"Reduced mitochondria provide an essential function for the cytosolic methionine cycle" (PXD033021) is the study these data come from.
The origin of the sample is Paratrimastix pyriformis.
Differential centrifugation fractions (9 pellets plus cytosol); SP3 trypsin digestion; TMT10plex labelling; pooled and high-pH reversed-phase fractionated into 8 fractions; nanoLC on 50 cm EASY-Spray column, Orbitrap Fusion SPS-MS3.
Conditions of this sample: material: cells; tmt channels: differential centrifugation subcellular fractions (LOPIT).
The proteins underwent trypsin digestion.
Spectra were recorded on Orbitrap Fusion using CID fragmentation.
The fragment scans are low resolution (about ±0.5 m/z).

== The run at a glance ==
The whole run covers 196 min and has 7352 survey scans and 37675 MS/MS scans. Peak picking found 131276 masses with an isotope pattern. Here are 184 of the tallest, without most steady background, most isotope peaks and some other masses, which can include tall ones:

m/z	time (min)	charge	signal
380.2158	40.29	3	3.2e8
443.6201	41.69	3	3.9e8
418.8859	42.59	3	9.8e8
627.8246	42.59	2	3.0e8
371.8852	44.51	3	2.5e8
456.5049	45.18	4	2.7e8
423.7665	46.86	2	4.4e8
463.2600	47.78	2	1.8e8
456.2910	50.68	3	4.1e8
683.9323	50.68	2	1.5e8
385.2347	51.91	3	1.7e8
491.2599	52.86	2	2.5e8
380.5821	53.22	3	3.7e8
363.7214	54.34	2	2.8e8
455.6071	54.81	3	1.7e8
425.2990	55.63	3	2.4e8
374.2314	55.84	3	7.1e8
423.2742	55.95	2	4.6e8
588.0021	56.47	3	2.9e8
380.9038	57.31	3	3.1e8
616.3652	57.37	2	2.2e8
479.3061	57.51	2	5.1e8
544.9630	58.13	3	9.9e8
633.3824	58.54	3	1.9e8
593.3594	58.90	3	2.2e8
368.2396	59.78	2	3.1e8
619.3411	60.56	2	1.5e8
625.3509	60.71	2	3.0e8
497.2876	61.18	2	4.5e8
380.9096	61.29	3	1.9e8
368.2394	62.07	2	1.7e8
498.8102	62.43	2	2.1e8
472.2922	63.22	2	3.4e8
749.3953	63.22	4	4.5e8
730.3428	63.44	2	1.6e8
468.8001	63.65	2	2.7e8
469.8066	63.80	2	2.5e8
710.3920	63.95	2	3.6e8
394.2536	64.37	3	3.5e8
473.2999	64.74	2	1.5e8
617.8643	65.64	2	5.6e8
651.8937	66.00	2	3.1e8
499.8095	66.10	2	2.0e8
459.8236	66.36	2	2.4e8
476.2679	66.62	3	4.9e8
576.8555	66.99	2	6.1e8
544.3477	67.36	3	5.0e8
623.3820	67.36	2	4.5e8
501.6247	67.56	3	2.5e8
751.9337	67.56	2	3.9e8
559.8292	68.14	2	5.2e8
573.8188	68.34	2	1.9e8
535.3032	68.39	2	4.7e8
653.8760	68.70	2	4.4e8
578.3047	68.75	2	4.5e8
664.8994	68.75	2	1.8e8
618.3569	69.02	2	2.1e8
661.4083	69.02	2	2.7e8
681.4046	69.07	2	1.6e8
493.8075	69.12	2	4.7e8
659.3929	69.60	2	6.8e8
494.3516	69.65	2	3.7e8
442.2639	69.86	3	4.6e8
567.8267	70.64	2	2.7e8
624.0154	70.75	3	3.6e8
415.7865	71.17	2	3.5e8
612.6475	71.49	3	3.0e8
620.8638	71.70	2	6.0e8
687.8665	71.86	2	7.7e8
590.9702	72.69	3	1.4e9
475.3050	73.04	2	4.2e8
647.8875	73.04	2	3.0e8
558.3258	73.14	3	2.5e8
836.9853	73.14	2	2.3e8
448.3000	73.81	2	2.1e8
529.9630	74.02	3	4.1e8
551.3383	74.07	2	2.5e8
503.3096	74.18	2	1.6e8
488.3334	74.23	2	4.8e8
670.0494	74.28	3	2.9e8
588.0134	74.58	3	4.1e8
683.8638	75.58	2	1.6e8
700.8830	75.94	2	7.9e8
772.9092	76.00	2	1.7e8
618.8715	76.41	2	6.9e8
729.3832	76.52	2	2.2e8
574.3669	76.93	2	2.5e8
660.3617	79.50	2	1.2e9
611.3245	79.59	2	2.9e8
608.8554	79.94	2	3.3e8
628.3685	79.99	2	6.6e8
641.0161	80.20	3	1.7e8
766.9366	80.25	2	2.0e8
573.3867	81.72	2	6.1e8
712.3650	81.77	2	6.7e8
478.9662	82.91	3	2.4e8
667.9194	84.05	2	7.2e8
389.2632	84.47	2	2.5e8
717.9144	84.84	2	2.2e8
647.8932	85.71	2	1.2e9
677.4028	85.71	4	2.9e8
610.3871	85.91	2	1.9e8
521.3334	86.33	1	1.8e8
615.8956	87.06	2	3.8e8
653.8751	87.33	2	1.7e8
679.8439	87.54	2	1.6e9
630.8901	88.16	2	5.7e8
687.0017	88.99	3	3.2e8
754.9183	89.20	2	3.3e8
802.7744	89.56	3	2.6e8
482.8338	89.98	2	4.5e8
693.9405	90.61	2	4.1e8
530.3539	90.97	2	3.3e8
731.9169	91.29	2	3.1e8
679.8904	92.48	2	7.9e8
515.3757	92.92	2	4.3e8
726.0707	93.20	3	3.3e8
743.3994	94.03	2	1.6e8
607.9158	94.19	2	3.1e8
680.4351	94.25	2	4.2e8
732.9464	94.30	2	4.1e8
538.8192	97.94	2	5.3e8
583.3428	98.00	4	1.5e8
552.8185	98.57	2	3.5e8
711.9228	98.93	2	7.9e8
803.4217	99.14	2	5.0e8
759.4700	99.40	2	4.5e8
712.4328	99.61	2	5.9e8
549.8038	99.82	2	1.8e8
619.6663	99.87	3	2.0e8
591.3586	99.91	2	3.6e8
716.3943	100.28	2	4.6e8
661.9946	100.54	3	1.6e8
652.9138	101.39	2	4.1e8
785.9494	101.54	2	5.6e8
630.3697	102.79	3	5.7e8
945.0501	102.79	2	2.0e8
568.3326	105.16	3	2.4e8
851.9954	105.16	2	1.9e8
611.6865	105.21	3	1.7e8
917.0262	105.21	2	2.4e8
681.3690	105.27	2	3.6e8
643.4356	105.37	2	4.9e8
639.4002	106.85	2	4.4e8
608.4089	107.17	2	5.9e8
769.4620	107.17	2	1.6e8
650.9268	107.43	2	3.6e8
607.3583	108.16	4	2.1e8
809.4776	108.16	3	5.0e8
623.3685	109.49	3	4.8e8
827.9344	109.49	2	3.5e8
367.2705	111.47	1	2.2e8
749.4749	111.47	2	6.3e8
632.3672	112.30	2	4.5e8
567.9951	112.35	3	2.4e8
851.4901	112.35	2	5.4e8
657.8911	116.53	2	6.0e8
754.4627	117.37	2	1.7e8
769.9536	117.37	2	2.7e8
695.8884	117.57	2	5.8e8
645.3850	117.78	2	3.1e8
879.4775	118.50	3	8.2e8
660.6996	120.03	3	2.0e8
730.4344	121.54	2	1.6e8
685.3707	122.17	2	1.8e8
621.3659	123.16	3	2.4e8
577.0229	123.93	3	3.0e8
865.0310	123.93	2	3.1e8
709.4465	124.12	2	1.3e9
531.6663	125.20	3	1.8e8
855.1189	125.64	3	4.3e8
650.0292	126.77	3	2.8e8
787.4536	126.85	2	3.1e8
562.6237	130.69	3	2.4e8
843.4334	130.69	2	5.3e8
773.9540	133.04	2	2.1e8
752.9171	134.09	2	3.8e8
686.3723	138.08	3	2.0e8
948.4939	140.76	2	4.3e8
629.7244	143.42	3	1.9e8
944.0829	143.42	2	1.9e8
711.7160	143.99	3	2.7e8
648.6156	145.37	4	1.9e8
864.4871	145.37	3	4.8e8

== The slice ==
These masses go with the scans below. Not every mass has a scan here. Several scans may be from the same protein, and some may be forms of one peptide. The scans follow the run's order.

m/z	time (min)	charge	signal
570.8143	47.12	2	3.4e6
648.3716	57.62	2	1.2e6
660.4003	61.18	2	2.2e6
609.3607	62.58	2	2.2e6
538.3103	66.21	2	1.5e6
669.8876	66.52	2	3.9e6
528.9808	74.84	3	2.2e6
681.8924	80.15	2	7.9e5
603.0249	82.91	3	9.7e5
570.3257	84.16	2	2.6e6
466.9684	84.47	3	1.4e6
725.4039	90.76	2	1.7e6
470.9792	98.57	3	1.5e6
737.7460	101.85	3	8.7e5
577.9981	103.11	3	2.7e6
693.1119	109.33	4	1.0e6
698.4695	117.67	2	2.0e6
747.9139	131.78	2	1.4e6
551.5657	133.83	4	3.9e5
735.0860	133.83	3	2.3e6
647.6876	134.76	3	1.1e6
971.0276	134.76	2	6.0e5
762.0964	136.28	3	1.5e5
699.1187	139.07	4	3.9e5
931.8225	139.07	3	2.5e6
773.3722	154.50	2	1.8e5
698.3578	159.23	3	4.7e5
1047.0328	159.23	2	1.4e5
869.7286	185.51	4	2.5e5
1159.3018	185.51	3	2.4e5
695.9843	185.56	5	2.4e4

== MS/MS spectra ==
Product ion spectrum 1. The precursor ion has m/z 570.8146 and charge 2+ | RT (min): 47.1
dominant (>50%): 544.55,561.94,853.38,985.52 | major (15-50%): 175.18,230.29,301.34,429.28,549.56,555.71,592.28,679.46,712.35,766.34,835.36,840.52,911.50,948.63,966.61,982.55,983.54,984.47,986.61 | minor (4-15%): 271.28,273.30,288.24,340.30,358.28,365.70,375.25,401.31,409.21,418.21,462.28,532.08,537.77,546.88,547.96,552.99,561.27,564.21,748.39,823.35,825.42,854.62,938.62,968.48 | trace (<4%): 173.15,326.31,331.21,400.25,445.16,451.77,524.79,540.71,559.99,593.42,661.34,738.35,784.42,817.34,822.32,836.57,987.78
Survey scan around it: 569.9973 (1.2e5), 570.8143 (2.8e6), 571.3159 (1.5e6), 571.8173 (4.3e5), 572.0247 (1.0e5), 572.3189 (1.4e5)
Ion assignments:
175.18  y1
288.24  y2
375.25  y3
462.28  y4
549.56  y5
712.35  y6
840.52  y7
301.34  b1
429.28  b2
592.28  b3
679.46  b4
766.34  b5
853.38  b6
966.61  b7
271.28  y2-NH3
358.28  y3-NH3
822.32  y7-H2O
823.35  y7-NH3
661.34  b4-H2O
748.39  b5-H2O
835.36  b6-H2O
948.63  b7-H2O
273.30  a1
401.31  a2
561.94  p-H2O++
593.42  b3 13C
Putative IDs:
1) (+229.16)-AQYSSSLR [very strong]
Source protein: Dynein heavy chain 8 (PAPYR_5947, A0ABQ8ULL9)

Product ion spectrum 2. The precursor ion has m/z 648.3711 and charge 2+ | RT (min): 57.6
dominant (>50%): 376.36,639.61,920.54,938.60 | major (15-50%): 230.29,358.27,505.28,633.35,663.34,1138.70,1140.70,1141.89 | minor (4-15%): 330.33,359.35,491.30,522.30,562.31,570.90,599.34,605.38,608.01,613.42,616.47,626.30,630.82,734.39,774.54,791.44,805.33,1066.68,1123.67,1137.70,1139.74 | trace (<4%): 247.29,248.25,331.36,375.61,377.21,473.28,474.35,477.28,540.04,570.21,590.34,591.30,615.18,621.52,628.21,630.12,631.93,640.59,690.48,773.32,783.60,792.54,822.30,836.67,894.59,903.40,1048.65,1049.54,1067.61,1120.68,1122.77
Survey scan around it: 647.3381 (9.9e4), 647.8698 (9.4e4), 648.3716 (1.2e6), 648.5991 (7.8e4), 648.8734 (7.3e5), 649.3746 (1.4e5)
Ion assignments:
376.36  y1
491.30  y2
562.31  y3
663.34  y4
791.44  y5
938.60  y6
358.27  b1
505.28  b2
633.35  b3
734.39  b4
805.33  b5
920.54  b6
473.28  y2-H2O
616.47  b3-NH3
903.40  b6-NH3
330.33  a1
477.28  a2
605.38  a3
639.61  p-H2O++
359.35  b1 13C
377.21  y1 13C
792.54  y5 13C
Putative IDs:
1) (+229.16)-QFQTADK(+229.16) [very strong]
Source protein: Dynein heavy chain 8 (PAPYR_5947, A0ABQ8ULL9)

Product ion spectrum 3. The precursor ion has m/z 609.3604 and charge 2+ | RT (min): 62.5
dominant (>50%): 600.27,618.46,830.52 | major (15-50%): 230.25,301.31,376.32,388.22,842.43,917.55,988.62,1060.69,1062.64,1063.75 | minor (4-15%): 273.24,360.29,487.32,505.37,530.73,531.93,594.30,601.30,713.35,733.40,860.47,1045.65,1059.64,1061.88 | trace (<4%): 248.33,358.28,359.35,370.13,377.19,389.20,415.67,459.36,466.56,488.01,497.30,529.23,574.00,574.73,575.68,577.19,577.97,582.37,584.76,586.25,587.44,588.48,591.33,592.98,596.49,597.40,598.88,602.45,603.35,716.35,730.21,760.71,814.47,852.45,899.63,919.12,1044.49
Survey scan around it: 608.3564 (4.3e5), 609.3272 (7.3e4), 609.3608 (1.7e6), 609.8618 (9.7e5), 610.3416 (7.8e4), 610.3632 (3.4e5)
Ion assignments:
376.32  y1
505.37  y2
618.46  y3
733.40  y4
830.52  y5
917.55  y6
301.31  b1
388.22  b2
713.35  b5
842.43  b6
487.32  y2-H2O
716.35  y4-NH3
582.37  b4-H2O
273.24  a1
360.29  a2
814.47  a6
377.19  y1 13C
389.20  b2 13C
Putative IDs:
1) (+229.16)-ASPDIEK(+229.16) [very strong]
Source protein: Dynein heavy chain 8 (PAPYR_5947, A0ABQ8ULL9)

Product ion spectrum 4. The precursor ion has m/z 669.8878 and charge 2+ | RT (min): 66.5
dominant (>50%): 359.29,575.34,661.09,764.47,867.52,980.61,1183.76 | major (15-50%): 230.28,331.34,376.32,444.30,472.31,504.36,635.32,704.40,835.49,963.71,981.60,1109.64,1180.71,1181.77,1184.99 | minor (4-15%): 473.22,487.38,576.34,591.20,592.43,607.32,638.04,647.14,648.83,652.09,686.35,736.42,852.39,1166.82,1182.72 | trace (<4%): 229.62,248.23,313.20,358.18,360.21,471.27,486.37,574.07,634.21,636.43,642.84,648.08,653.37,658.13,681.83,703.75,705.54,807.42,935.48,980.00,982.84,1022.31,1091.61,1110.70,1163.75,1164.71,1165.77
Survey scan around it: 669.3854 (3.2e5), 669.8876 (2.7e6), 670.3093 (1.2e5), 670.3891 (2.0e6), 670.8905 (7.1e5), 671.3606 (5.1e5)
Ion assignments:
376.32  y1
504.36  y2
575.34  y3
704.40  y4
867.52  y5
980.61  y6
359.29  b1
472.31  b2
635.32  b3
764.47  b4
835.49  b5
486.37  y2-H2O
487.38  y2-NH3
686.35  y4-H2O
331.34  a1
444.30  a2
607.32  a3
736.42  a4
807.42  a5
935.48  a6
963.71  b6 or y6-NH3
661.09  p-H2O++
360.21  b1 13C
473.22  b2 13C
576.34  y3 13C
636.43  b3 13C
705.54  y4 13C
981.60  y6 13C
Putative IDs:
1) (+229.16)-EIYEAQK(+229.16) [very strong]
Source protein: Dynein heavy chain 8 (PAPYR_5947, A0ABQ8ULL9)

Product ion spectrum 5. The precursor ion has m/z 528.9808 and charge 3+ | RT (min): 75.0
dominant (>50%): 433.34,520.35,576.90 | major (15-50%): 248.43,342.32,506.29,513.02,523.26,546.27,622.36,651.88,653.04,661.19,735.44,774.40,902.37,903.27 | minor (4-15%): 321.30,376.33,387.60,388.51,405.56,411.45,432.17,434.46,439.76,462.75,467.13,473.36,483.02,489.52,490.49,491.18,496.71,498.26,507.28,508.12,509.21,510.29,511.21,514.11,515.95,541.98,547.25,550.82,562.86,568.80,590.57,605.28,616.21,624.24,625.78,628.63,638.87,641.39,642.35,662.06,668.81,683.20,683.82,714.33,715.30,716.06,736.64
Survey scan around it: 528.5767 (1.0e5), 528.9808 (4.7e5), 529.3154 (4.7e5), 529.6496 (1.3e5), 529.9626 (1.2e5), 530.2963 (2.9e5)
Ion assignments:
376.33  y1
433.34  y2
546.27  y3
683.20  y4
342.32  y4++
462.75  y6++
498.26  y7++
661.19  b4
774.40  b5
387.60  b5++
902.37  b6
520.35  b7++
576.90  b8++
605.28  b9++
511.21  b7-H2O++
523.26  p-H2O+++
434.46  y2 13C
547.25  y3 13C
662.06  b4 13C
903.27  b6 13C
Putative IDs:
1) (+229.16)-TVC(+57.02)ALQHLGK(+229.16) [strong]
Source protein: Dynein heavy chain 8 (PAPYR_5947, A0ABQ8ULL9)

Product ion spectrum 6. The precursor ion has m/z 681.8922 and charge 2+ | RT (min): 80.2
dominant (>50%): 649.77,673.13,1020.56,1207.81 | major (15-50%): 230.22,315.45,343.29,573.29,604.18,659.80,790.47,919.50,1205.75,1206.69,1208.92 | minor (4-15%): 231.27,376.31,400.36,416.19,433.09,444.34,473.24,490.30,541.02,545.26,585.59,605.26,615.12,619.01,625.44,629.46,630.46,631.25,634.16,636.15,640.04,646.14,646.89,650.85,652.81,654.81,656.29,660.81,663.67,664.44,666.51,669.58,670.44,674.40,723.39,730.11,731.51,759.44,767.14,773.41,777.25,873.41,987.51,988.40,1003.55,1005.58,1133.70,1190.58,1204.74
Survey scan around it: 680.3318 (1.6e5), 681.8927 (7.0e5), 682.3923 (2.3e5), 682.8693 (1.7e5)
Ion assignments:
376.31  y1
490.30  y2
790.47  y4
919.50  y5
1020.56  y6
343.29  b1
444.34  b2
573.29  b3
759.44  b4
873.41  b5
987.51  b6
473.24  y2-NH3
773.41  y4-NH3
1003.55  y6-NH3
545.26  a3
731.51  a4
673.13  p-H2O++
Putative IDs:
1) (+229.16)-ITEWNNK(+229.16) [very strong]
Source protein: Dynein heavy chain 8 (PAPYR_5947, A0ABQ8ULL9)

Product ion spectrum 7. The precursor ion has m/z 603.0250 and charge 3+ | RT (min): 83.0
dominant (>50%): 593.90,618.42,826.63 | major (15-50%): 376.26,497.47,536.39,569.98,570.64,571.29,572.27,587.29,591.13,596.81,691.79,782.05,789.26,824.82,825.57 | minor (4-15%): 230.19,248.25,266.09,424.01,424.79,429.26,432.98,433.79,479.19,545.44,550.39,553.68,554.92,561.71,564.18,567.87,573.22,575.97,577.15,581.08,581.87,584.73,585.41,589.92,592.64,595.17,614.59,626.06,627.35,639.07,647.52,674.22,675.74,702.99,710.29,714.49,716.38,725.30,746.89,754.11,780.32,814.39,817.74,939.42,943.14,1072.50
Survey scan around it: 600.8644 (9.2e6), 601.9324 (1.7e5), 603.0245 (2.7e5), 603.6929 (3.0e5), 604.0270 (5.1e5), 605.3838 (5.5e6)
Ion assignments:
376.26  y1
432.98  y3++
561.71  y5++
618.42  y6++
675.74  y7++
725.30  y8++
754.11  y9++
572.27  b4
814.39  b6
429.26  a3
573.22  b4 13C
Putative IDs:
1) (+229.16)-AGVDIEEMK(+229.16)K(+229.16) [very strong]
Source protein: Dynein heavy chain 8 (PAPYR_5947, A0ABQ8ULL9)

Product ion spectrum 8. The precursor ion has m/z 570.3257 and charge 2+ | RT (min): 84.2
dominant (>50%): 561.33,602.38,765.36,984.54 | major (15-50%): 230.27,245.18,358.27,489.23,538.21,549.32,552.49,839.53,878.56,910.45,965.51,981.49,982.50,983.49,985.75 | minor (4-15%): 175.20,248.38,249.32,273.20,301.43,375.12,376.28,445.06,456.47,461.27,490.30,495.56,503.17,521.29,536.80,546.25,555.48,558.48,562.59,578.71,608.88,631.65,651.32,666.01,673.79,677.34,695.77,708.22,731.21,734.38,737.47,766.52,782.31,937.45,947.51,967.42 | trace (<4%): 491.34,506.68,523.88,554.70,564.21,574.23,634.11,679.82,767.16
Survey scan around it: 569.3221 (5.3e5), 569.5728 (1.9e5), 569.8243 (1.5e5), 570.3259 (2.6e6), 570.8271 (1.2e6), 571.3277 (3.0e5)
Ion assignments:
175.20  y1
375.12  y3
538.21  y4
651.32  y5
782.31  y6
839.53  y7
301.43  b1
358.27  b2
489.23  b3
602.38  b4
765.36  b5
878.56  b6
965.51  b7
245.18  y2-NH3
521.29  y4-NH3
947.51  b7-H2O
273.20  a1
461.27  a3
737.47  a5
561.33  p-H2O++
490.30  b3 13C
766.52  b5 13C
Putative IDs:
1) (+229.16)-AGMIYLSR [very strong]
Source protein: Dynein heavy chain 8 (PAPYR_5947, A0ABQ8ULL9)

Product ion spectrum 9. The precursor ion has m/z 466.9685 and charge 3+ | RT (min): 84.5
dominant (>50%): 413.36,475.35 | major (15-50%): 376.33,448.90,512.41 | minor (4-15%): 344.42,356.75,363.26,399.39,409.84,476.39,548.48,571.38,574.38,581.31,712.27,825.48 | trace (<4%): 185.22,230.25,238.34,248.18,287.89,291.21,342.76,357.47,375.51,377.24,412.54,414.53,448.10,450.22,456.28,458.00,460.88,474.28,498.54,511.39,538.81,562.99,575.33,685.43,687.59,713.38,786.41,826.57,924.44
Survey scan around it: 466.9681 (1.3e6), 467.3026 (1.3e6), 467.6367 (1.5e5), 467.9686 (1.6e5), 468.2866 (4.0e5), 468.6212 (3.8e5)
Ion assignments:
376.33  y1
475.35  y2
574.38  y3
287.89  y3++
687.59  y4
344.42  y4++
409.84  y5++
581.31  b3
291.21  b3++
712.27  b4
356.75  b4++
825.48  b5
413.36  b5++
512.41  b7++
377.24  y1 13C
476.39  y2 13C
575.33  y3 13C
713.38  b4 13C
826.57  b5 13C
Putative IDs:
1) (+229.16)-HTLMLVVK(+229.16) [very strong]
Source protein: Dynein heavy chain 8 (PAPYR_5947, A0ABQ8ULL9)

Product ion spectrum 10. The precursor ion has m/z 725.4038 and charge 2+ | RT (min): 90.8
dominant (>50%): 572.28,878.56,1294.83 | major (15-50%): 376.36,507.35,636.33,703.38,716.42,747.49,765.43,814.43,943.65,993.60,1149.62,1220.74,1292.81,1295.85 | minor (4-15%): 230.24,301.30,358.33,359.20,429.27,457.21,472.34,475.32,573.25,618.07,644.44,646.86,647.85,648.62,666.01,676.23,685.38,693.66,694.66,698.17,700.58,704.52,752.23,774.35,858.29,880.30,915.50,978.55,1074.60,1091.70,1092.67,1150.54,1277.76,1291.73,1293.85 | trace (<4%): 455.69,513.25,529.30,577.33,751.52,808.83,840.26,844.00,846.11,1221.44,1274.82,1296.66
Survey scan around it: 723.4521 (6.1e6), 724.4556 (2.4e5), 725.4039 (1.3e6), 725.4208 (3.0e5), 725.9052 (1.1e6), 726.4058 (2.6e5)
Relative to scan 7, the neutral mass is about 357.26 Da lighter. Recurring here: that scan's b4, b6 and y1.
Ion assignments:
376.36  y1
507.35  y2
636.33  y3
765.43  y4
878.56  y5
993.60  y6
1092.67  y7
1149.62  y8
301.30  b1
457.21  b3
572.28  b4
685.38  b5
814.43  b6
943.65  b7
1074.60  b8
747.49  y4-H2O
429.27  a3
915.50  a7
358.33  b2 or y1-H2O
716.42  p-H2O++
573.25  b4 13C
1150.54  y8 13C
Putative IDs:
1) (+229.16)-AGVDIEEMK(+229.16) [very strong]
Source protein: Dynein heavy chain 8 (PAPYR_5947, A0ABQ8ULL9)

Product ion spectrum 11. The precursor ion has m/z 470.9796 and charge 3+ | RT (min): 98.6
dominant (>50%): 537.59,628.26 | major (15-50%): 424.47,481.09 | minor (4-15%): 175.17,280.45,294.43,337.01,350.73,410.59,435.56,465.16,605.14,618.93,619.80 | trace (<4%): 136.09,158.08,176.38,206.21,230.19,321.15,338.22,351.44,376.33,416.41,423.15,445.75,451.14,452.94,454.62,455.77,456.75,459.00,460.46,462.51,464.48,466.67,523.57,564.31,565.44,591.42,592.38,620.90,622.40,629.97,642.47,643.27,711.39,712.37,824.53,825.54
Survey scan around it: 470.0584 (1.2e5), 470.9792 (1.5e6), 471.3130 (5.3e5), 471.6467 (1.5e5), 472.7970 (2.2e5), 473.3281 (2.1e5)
Ion assignments:
175.17  y1
451.14  y3
564.31  y4
711.39  y5
824.53  y6
294.43  b1++
350.73  b2++
424.47  b3++
481.09  b4++
537.59  b5++
618.93  b6++
321.15  y2-NH3
465.16  p-H2O+++
565.44  y4 13C
712.37  y5 13C
825.54  y6 13C
Putative IDs:
1) (+229.16)-K(+229.16)LFILYR [very strong]
Source protein: Dynein heavy chain 8 (PAPYR_5947, A0ABQ8ULL9)

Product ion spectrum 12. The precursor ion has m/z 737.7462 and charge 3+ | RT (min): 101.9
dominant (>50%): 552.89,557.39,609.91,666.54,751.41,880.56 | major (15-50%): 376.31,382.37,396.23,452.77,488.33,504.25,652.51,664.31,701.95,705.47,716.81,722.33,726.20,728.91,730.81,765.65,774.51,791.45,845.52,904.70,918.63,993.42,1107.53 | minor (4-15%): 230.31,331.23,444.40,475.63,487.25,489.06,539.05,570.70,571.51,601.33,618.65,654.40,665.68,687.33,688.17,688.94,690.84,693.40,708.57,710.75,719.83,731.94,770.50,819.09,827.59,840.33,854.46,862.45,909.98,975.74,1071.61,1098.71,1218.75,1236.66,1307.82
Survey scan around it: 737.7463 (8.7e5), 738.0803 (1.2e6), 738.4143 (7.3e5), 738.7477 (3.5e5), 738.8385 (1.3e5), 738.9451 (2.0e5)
Ion assignments:
376.31  y1
504.25  y2
664.31  y3
751.41  y4
880.56  y5
993.42  y6
1107.53  y7
1236.66  y8
1307.82  y9
710.75  y10++
331.23  b1
444.40  b2
557.39  b3
791.45  b5
396.23  b5++
904.70  b6
452.77  b6++
975.74  b7
488.33  b7++
552.89  b8++
1218.75  b9
609.91  b9++
666.54  b10++
730.81  b11++
774.51  b12++
854.46  b13++
918.63  b14++
487.25  y2-NH3
862.45  y5-H2O
701.95  y10-H2O++
770.50  y11-H2O++
819.09  y12-H2O++
765.65  b12-H2O++
845.52  b13-H2O++
722.33  b11-H2O++ or b11-NH3++
Putative IDs:
1) (+229.16)-TLLPHLAENLESC(+57.02)QK(+229.16) [very strong]
Source protein: Dynein heavy chain 8 (PAPYR_5947, A0ABQ8ULL9)

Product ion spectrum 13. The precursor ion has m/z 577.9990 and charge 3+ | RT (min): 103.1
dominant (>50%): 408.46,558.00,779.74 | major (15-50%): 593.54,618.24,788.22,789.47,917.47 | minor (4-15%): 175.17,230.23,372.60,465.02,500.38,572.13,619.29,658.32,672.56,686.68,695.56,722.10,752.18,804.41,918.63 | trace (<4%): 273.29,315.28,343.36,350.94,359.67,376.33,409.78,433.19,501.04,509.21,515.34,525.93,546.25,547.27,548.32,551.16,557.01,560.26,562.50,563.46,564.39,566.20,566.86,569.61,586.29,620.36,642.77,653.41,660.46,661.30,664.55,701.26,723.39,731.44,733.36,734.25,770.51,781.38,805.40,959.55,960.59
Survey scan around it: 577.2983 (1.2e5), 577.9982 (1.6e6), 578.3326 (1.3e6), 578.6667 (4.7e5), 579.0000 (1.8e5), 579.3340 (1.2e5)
Ion assignments:
175.17  y1
547.27  y4
618.24  y5
733.36  y6
804.41  y7
917.47  y8
695.56  y10++
343.36  b1
350.94  b2++
408.46  b3++
465.02  b4++
500.38  b5++
558.00  b6++
593.54  b7++
722.10  b9++
779.74  b10++
672.56  a2
686.68  b8++ or y10-H2O++
572.13  p-H2O+++
619.29  y5 13C
734.25  y6 13C
805.40  y7 13C
918.63  y8 13C
Putative IDs:
1) (+229.16)-IK(+229.16)DIADAWADR [very strong]
Source protein: Dynein heavy chain 8 (PAPYR_5947, A0ABQ8ULL9)

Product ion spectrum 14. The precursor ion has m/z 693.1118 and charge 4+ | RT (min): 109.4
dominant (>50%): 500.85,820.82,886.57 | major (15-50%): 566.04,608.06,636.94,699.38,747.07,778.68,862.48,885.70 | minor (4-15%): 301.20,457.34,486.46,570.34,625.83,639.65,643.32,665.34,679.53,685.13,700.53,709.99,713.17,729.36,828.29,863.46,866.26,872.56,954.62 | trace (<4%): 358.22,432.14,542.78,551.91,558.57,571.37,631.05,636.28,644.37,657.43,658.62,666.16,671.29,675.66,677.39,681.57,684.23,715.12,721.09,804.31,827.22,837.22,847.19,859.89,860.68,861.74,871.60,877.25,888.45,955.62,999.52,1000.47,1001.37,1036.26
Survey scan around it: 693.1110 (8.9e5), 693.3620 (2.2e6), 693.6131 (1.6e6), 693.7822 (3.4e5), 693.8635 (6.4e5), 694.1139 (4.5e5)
Ion assignments:
643.32  y5
608.06  y8++
665.34  y9++
747.07  y10++
820.82  y11++
954.62  y13++
636.94  y13+++
358.22  b1
457.34  b2
570.34  b3
699.38  b4
862.48  b5
999.52  b6
566.04  b7++
639.65  b8++
778.68  b10++
885.70  b12++ or y12++
571.37  b3 13C
644.37  y5 13C
700.53  b4 13C
863.46  b5 13C
Putative IDs:
1) (+229.16)-QVLEYHMFYDVDK(+229.16)PGQWR [very strong]
Source protein: Dynein heavy chain 8 (PAPYR_5947, A0ABQ8ULL9)

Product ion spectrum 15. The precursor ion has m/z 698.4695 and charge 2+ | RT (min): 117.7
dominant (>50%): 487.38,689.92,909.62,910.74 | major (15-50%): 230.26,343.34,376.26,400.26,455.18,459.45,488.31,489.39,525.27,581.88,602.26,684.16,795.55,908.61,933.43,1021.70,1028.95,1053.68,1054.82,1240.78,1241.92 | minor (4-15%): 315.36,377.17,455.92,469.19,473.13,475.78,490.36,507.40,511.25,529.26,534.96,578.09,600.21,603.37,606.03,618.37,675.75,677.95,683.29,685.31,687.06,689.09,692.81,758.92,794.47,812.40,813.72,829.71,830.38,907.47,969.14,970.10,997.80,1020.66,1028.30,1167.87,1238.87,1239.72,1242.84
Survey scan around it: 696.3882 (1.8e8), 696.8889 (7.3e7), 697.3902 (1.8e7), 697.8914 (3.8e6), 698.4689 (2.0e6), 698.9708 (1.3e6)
Ion assignments:
376.26  y1
489.39  y2
909.62  y6
1053.68  y8
343.34  b1
400.26  b2
487.38  b3
794.47  b6
907.47  b7
1020.66  b8
795.55  y5-NH3
689.92  p-H2O++
488.31  b3 13C
490.36  y2 13C
Putative IDs:
1) (+229.16)-LGSPPLLIK(+229.16) [very strong]
Source protein: Dynein heavy chain 8 (PAPYR_5947, A0ABQ8ULL9)

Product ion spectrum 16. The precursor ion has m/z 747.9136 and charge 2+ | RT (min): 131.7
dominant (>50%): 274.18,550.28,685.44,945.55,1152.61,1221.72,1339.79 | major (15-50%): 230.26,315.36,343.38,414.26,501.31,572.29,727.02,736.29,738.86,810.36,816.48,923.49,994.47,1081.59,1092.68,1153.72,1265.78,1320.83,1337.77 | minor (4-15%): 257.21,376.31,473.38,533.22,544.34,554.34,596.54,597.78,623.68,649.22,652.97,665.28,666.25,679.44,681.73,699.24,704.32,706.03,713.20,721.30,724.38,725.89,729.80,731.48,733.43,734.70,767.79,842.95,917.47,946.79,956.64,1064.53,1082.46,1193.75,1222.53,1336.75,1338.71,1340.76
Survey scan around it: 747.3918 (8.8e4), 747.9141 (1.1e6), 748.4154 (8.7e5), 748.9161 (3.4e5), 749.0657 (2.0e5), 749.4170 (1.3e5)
Ion assignments:
274.18  y2
550.28  y4
679.44  y5
810.36  y6
923.49  y7
994.47  y8
1081.59  y9
1152.61  y10
343.38  b1
414.26  b2
501.31  b3
572.29  b4
685.44  b5
816.48  b6
945.55  b7
1092.68  b8
1221.72  b9
1320.83  b10
257.21  y2-NH3
533.22  y4-NH3
554.34  b4-H2O
315.36  a1
473.38  a3
544.34  a4
917.47  a7
738.86  p-H2O++
1082.46  y9 13C
1153.72  y10 13C
1222.53  b9 13C
Putative IDs:
1) (+229.16)-IASALMEFEVR [very strong]
Source protein: Dynein heavy chain 8 (PAPYR_5947, A0ABQ8ULL9)

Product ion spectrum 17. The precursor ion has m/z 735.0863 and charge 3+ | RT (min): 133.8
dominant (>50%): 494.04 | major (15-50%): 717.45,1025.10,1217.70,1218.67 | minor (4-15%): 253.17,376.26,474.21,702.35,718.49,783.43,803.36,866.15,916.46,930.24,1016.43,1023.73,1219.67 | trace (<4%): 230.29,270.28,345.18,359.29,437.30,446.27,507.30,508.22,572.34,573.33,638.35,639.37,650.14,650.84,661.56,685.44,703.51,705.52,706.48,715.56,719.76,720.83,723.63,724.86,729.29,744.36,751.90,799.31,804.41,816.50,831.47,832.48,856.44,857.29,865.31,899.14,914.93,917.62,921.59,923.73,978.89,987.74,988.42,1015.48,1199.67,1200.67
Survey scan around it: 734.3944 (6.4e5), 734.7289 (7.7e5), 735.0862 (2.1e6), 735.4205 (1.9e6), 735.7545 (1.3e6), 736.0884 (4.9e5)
Ion assignments:
376.26  y1
507.30  y2
717.45  y4
494.04  y6++
930.24  y14++
345.18  b1
474.21  b2
573.33  b3
702.35  b4
803.36  b5
916.46  b6
1015.48  b7
1217.70  b9
783.43  b12-H2O++
703.51  b4 13C
718.49  y4 13C
804.41  b5 13C
917.62  b6 13C
1218.67  b9 13C
Putative IDs:
1) (+229.16)-DEVETIVSDLRPIMK(+229.16) [very strong]
Source protein: Dynein heavy chain 8 (PAPYR_5947, A0ABQ8ULL9)

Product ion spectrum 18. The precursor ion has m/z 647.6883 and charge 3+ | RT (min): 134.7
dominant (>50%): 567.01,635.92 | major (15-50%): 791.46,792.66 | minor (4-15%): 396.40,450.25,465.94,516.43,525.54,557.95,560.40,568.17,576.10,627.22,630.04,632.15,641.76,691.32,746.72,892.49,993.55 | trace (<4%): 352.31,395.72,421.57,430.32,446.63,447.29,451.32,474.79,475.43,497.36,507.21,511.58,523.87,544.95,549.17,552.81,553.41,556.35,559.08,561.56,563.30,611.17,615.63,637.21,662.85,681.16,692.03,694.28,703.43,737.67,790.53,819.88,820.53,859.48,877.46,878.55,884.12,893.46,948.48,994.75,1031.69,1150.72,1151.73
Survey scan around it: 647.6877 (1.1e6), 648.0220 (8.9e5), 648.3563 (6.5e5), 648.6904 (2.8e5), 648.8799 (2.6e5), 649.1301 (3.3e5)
Ion assignments:
450.25  y3
563.30  y4
791.46  y6
396.40  y6++
892.49  y7
993.55  y8
497.36  y8++
1151.73  y10
556.35  b3
703.43  b4
790.53  b5
948.48  b7
474.79  b7++
525.54  b8++
1150.72  b9
465.94  b7-H2O++
516.43  b8-H2O++
567.01  b9-H2O++
576.10  b9++ or y10++
451.32  y3 13C
893.46  y7 13C
Putative IDs:
1) (+229.16)-VLNFSSATTPMIFQR [very strong]
Source protein: Dynein heavy chain 8 (PAPYR_5947, A0ABQ8ULL9)

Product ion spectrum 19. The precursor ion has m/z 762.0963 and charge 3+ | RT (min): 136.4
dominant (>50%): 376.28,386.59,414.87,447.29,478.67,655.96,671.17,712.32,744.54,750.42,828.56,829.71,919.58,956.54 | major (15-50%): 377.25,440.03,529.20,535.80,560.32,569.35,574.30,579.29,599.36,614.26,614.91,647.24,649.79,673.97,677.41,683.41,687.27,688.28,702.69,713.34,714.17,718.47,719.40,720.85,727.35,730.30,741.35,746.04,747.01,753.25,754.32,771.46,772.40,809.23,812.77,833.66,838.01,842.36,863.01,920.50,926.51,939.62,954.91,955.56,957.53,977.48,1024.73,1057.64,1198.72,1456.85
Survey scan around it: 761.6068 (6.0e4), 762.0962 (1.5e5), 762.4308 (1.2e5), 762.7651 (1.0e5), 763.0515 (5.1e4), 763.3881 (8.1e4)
Ion assignments:
376.28  y1
447.29  y2
560.32  y3
771.46  y5
828.56  y6
414.87  y6++
956.54  y7
535.80  y8++
614.26  y10++
671.17  y11++
720.85  y12++
842.36  y14++
730.30  b7
1057.64  b10
529.20  b10++
1456.85  b14
863.01  b17++
919.58  b18++
954.91  b19++
939.62  y7-NH3
712.32  b7-H2O
599.36  b12-H2O++
655.96  b13-H2O++
377.25  y1 13C
713.34  b7-H2O 13C
957.53  y7 13C
Putative IDs:
1) TQSVSVQDVLASIQGPNLAK(+229.16) [very strong]
Source protein: Dynein heavy chain 8 (PAPYR_5947, A0ABQ8ULL9)

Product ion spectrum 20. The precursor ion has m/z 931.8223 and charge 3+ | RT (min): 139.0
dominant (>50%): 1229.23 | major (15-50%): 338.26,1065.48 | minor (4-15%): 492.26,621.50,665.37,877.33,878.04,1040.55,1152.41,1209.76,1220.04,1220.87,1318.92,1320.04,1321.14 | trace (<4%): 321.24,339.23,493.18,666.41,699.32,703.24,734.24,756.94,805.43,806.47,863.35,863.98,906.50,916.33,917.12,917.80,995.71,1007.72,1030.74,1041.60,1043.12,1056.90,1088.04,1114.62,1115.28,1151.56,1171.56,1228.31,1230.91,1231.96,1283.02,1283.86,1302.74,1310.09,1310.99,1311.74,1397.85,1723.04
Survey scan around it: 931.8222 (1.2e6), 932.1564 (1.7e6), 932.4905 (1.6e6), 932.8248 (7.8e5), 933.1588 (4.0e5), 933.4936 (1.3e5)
Ion assignments:
338.26  y2
665.37  y5
1040.55  y8
1397.85  y9
1030.74  y15++
1151.56  y17++
492.26  b2
621.50  b3
805.43  b5
906.50  b6
1065.48  b14++
493.18  b2 13C
666.41  y5 13C
806.47  b5 13C
1041.60  y8 13C
Putative IDs:
1) (+229.16)-FDEIATTFQNK(+229.16)PYDVLDYR [very strong]
Source protein: Dynein heavy chain 8 (PAPYR_5947, A0ABQ8ULL9)

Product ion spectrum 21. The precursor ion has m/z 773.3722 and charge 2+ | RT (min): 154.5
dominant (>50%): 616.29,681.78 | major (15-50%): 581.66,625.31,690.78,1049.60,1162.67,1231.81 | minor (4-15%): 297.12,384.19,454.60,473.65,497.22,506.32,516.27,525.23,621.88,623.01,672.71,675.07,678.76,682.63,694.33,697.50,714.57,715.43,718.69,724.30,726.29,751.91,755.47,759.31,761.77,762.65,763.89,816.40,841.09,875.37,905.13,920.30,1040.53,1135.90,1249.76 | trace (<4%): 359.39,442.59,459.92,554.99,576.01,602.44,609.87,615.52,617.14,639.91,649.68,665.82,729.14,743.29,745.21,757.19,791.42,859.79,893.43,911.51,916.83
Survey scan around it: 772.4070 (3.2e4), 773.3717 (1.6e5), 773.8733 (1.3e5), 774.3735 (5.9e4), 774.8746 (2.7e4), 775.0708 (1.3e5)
Ion assignments:
297.12  y2
384.19  y3
497.22  y4
1040.53  y9
359.39  b1
506.32  b2
1049.60  b7
1162.67  b8
1249.76  b9
1231.81  b9-H2O
Putative IDs:
1) (+229.16)-EFPDTTEISMF [very strong]
Source protein: Dynein heavy chain 8 (PAPYR_5947, A0ABQ8ULL9)

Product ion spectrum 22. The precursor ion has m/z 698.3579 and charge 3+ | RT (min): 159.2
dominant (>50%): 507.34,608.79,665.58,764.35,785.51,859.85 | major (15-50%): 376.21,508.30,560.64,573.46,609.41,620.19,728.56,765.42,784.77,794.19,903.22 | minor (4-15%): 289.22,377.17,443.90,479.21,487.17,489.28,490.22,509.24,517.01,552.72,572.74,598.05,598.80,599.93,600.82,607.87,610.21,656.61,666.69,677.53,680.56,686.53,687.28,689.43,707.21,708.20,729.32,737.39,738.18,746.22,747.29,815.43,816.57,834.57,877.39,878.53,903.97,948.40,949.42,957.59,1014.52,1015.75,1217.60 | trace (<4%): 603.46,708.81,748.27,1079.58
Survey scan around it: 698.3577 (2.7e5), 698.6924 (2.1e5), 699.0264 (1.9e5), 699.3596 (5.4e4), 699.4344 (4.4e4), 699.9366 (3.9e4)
Ion assignments:
289.22  y2
376.21  y3
507.34  y4
620.19  y5
707.21  y6
764.35  y7
877.39  y8
948.40  y9
1079.58  y10
815.43  b5
443.90  b6++
1014.52  b7
573.46  b8++
608.79  b9++
665.58  b10++
737.39  b12++
794.19  b13++
859.85  b14++
903.22  b15++
489.28  y4-H2O
747.29  y7-NH3
728.56  b12-H2O++
784.77  b13-H2O++
377.17  y3 13C
508.30  y4 13C
708.20  y6 13C
748.27  y7-NH3 13C
765.42  y7 13C
878.53  y8 13C
949.42  y9 13C
Putative IDs:
1) (+229.16)-LDLEDAQMALGSLMSNR [very strong]
Source protein: Dynein heavy chain 8 (PAPYR_5947, A0ABQ8ULL9)

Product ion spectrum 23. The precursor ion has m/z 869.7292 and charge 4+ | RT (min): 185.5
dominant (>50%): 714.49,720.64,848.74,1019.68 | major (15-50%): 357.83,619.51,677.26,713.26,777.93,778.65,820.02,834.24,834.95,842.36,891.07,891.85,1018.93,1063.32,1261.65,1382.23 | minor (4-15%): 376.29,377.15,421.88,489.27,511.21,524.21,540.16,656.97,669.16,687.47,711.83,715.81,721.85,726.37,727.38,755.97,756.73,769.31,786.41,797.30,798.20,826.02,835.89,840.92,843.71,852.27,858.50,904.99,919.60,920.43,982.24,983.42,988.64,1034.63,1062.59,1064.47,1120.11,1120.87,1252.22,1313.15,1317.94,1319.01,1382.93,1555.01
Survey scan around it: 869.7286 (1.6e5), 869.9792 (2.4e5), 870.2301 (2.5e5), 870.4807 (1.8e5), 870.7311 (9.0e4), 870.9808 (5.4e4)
Ion assignments:
376.29  y1
489.27  y2
714.49  y4
357.83  y4++
842.36  y5
421.88  y5++
619.51  y9++
677.26  y10++
720.64  y11++
755.97  y12++
820.02  y13++
848.74  y14++
904.99  y15++
540.16  b2
687.47  b3
786.41  b4
988.64  b6
656.97  b9++
1555.01  b11
777.93  b11++
891.07  b13++
919.60  b14++
983.42  b15++
1018.93  b16++
1062.59  b17++
1120.11  b18++
1317.94  b22++
1252.22  b21-H2O++
Putative IDs:
1) (+229.16)-FYFVSDPNLLEILGQASDPNAIQPQLK(+229.16) [very strong]
Source protein: Dynein heavy chain 8 (PAPYR_5947, A0ABQ8ULL9)

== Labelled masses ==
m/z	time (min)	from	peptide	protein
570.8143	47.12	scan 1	(+229.16)-AQYSSSLR	Dynein heavy chain 8 (A0ABQ8ULL9)
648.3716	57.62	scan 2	(+229.16)-QFQTADK(+229.16)	Dynein heavy chain 8 (A0ABQ8ULL9)
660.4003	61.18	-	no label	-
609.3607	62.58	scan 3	(+229.16)-ASPDIEK(+229.16)	Dynein heavy chain 8 (A0ABQ8ULL9)
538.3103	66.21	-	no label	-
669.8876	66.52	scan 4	(+229.16)-EIYEAQK(+229.16)	Dynein heavy chain 8 (A0ABQ8ULL9)
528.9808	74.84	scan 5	(+229.16)-TVC(+57.02)ALQHLGK(+229.16)	Dynein heavy chain 8 (A0ABQ8ULL9)
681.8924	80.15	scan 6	(+229.16)-ITEWNNK(+229.16)	Dynein heavy chain 8 (A0ABQ8ULL9)
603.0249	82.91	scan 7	(+229.16)-AGVDIEEMK(+229.16)K(+229.16)	Dynein heavy chain 8 (A0ABQ8ULL9)
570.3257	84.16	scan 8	(+229.16)-AGMIYLSR	Dynein heavy chain 8 (A0ABQ8ULL9)
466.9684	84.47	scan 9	(+229.16)-HTLMLVVK(+229.16)	Dynein heavy chain 8 (A0ABQ8ULL9)
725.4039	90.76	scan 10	(+229.16)-AGVDIEEMK(+229.16)	Dynein heavy chain 8 (A0ABQ8ULL9)
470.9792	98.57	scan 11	(+229.16)-K(+229.16)LFILYR	Dynein heavy chain 8 (A0ABQ8ULL9)
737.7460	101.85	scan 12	(+229.16)-TLLPHLAENLESC(+57.02)QK(+229.16)	Dynein heavy chain 8 (A0ABQ8ULL9)
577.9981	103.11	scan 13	(+229.16)-IK(+229.16)DIADAWADR	Dynein heavy chain 8 (A0ABQ8ULL9)
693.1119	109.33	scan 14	(+229.16)-QVLEYHMFYDVDK(+229.16)PGQWR	Dynein heavy chain 8 (A0ABQ8ULL9)
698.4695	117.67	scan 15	(+229.16)-LGSPPLLIK(+229.16)	Dynein heavy chain 8 (A0ABQ8ULL9)
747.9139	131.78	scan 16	(+229.16)-IASALMEFEVR	Dynein heavy chain 8 (A0ABQ8ULL9)
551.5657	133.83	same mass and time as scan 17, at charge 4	(+229.16)-DEVETIVSDLRPIMK(+229.16)	Dynein heavy chain 8 (A0ABQ8ULL9)
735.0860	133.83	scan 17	(+229.16)-DEVETIVSDLRPIMK(+229.16)	Dynein heavy chain 8 (A0ABQ8ULL9)
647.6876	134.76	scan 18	(+229.16)-VLNFSSATTPMIFQR	Dynein heavy chain 8 (A0ABQ8ULL9)
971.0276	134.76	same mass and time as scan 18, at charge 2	(+229.16)-VLNFSSATTPMIFQR	Dynein heavy chain 8 (A0ABQ8ULL9)
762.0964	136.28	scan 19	TQSVSVQDVLASIQGPNLAK(+229.16)	Dynein heavy chain 8 (A0ABQ8ULL9)
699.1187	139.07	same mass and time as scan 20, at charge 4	(+229.16)-FDEIATTFQNK(+229.16)PYDVLDYR	Dynein heavy chain 8 (A0ABQ8ULL9)
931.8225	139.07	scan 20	(+229.16)-FDEIATTFQNK(+229.16)PYDVLDYR	Dynein heavy chain 8 (A0ABQ8ULL9)
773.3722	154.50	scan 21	(+229.16)-EFPDTTEISMF	Dynein heavy chain 8 (A0ABQ8ULL9)
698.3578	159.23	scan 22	(+229.16)-LDLEDAQMALGSLMSNR	Dynein heavy chain 8 (A0ABQ8ULL9)
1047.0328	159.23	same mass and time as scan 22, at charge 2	(+229.16)-LDLEDAQMALGSLMSNR	Dynein heavy chain 8 (A0ABQ8ULL9)
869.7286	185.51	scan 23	(+229.16)-FYFVSDPNLLEILGQASDPNAIQPQLK(+229.16)	Dynein heavy chain 8 (A0ABQ8ULL9)
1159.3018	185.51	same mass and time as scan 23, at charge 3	(+229.16)-FYFVSDPNLLEILGQASDPNAIQPQLK(+229.16)	Dynein heavy chain 8 (A0ABQ8ULL9)
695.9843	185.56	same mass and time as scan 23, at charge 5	(+229.16)-FYFVSDPNLLEILGQASDPNAIQPQLK(+229.16)	Dynein heavy chain 8 (A0ABQ8ULL9)

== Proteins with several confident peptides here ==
- Scans 1, 2, 3, 4, 5, 6, 7, 8, 9, 10, 11, 12, 13, 14, 15, 16, 17, 18, 19, 20, 21, 22 and 23: 23 peptides of Dynein heavy chain 8 (PAPYR_5947, A0ABQ8ULL9). These scans cover residues 8-26, 105-111, 166-176, 596-606, 626-633, 759-778, 1025-1035, 1052-1058, 1061-1077, 1086-1092, 1132-1138, 1165-1179, 1195-1221, 1276-1283, 1609-1615, 1868-1875, 2163-2172, 2182-2196, 2243-2260, 2607-2621, 2777-2786 and 2876-2884 of its 4255 residues.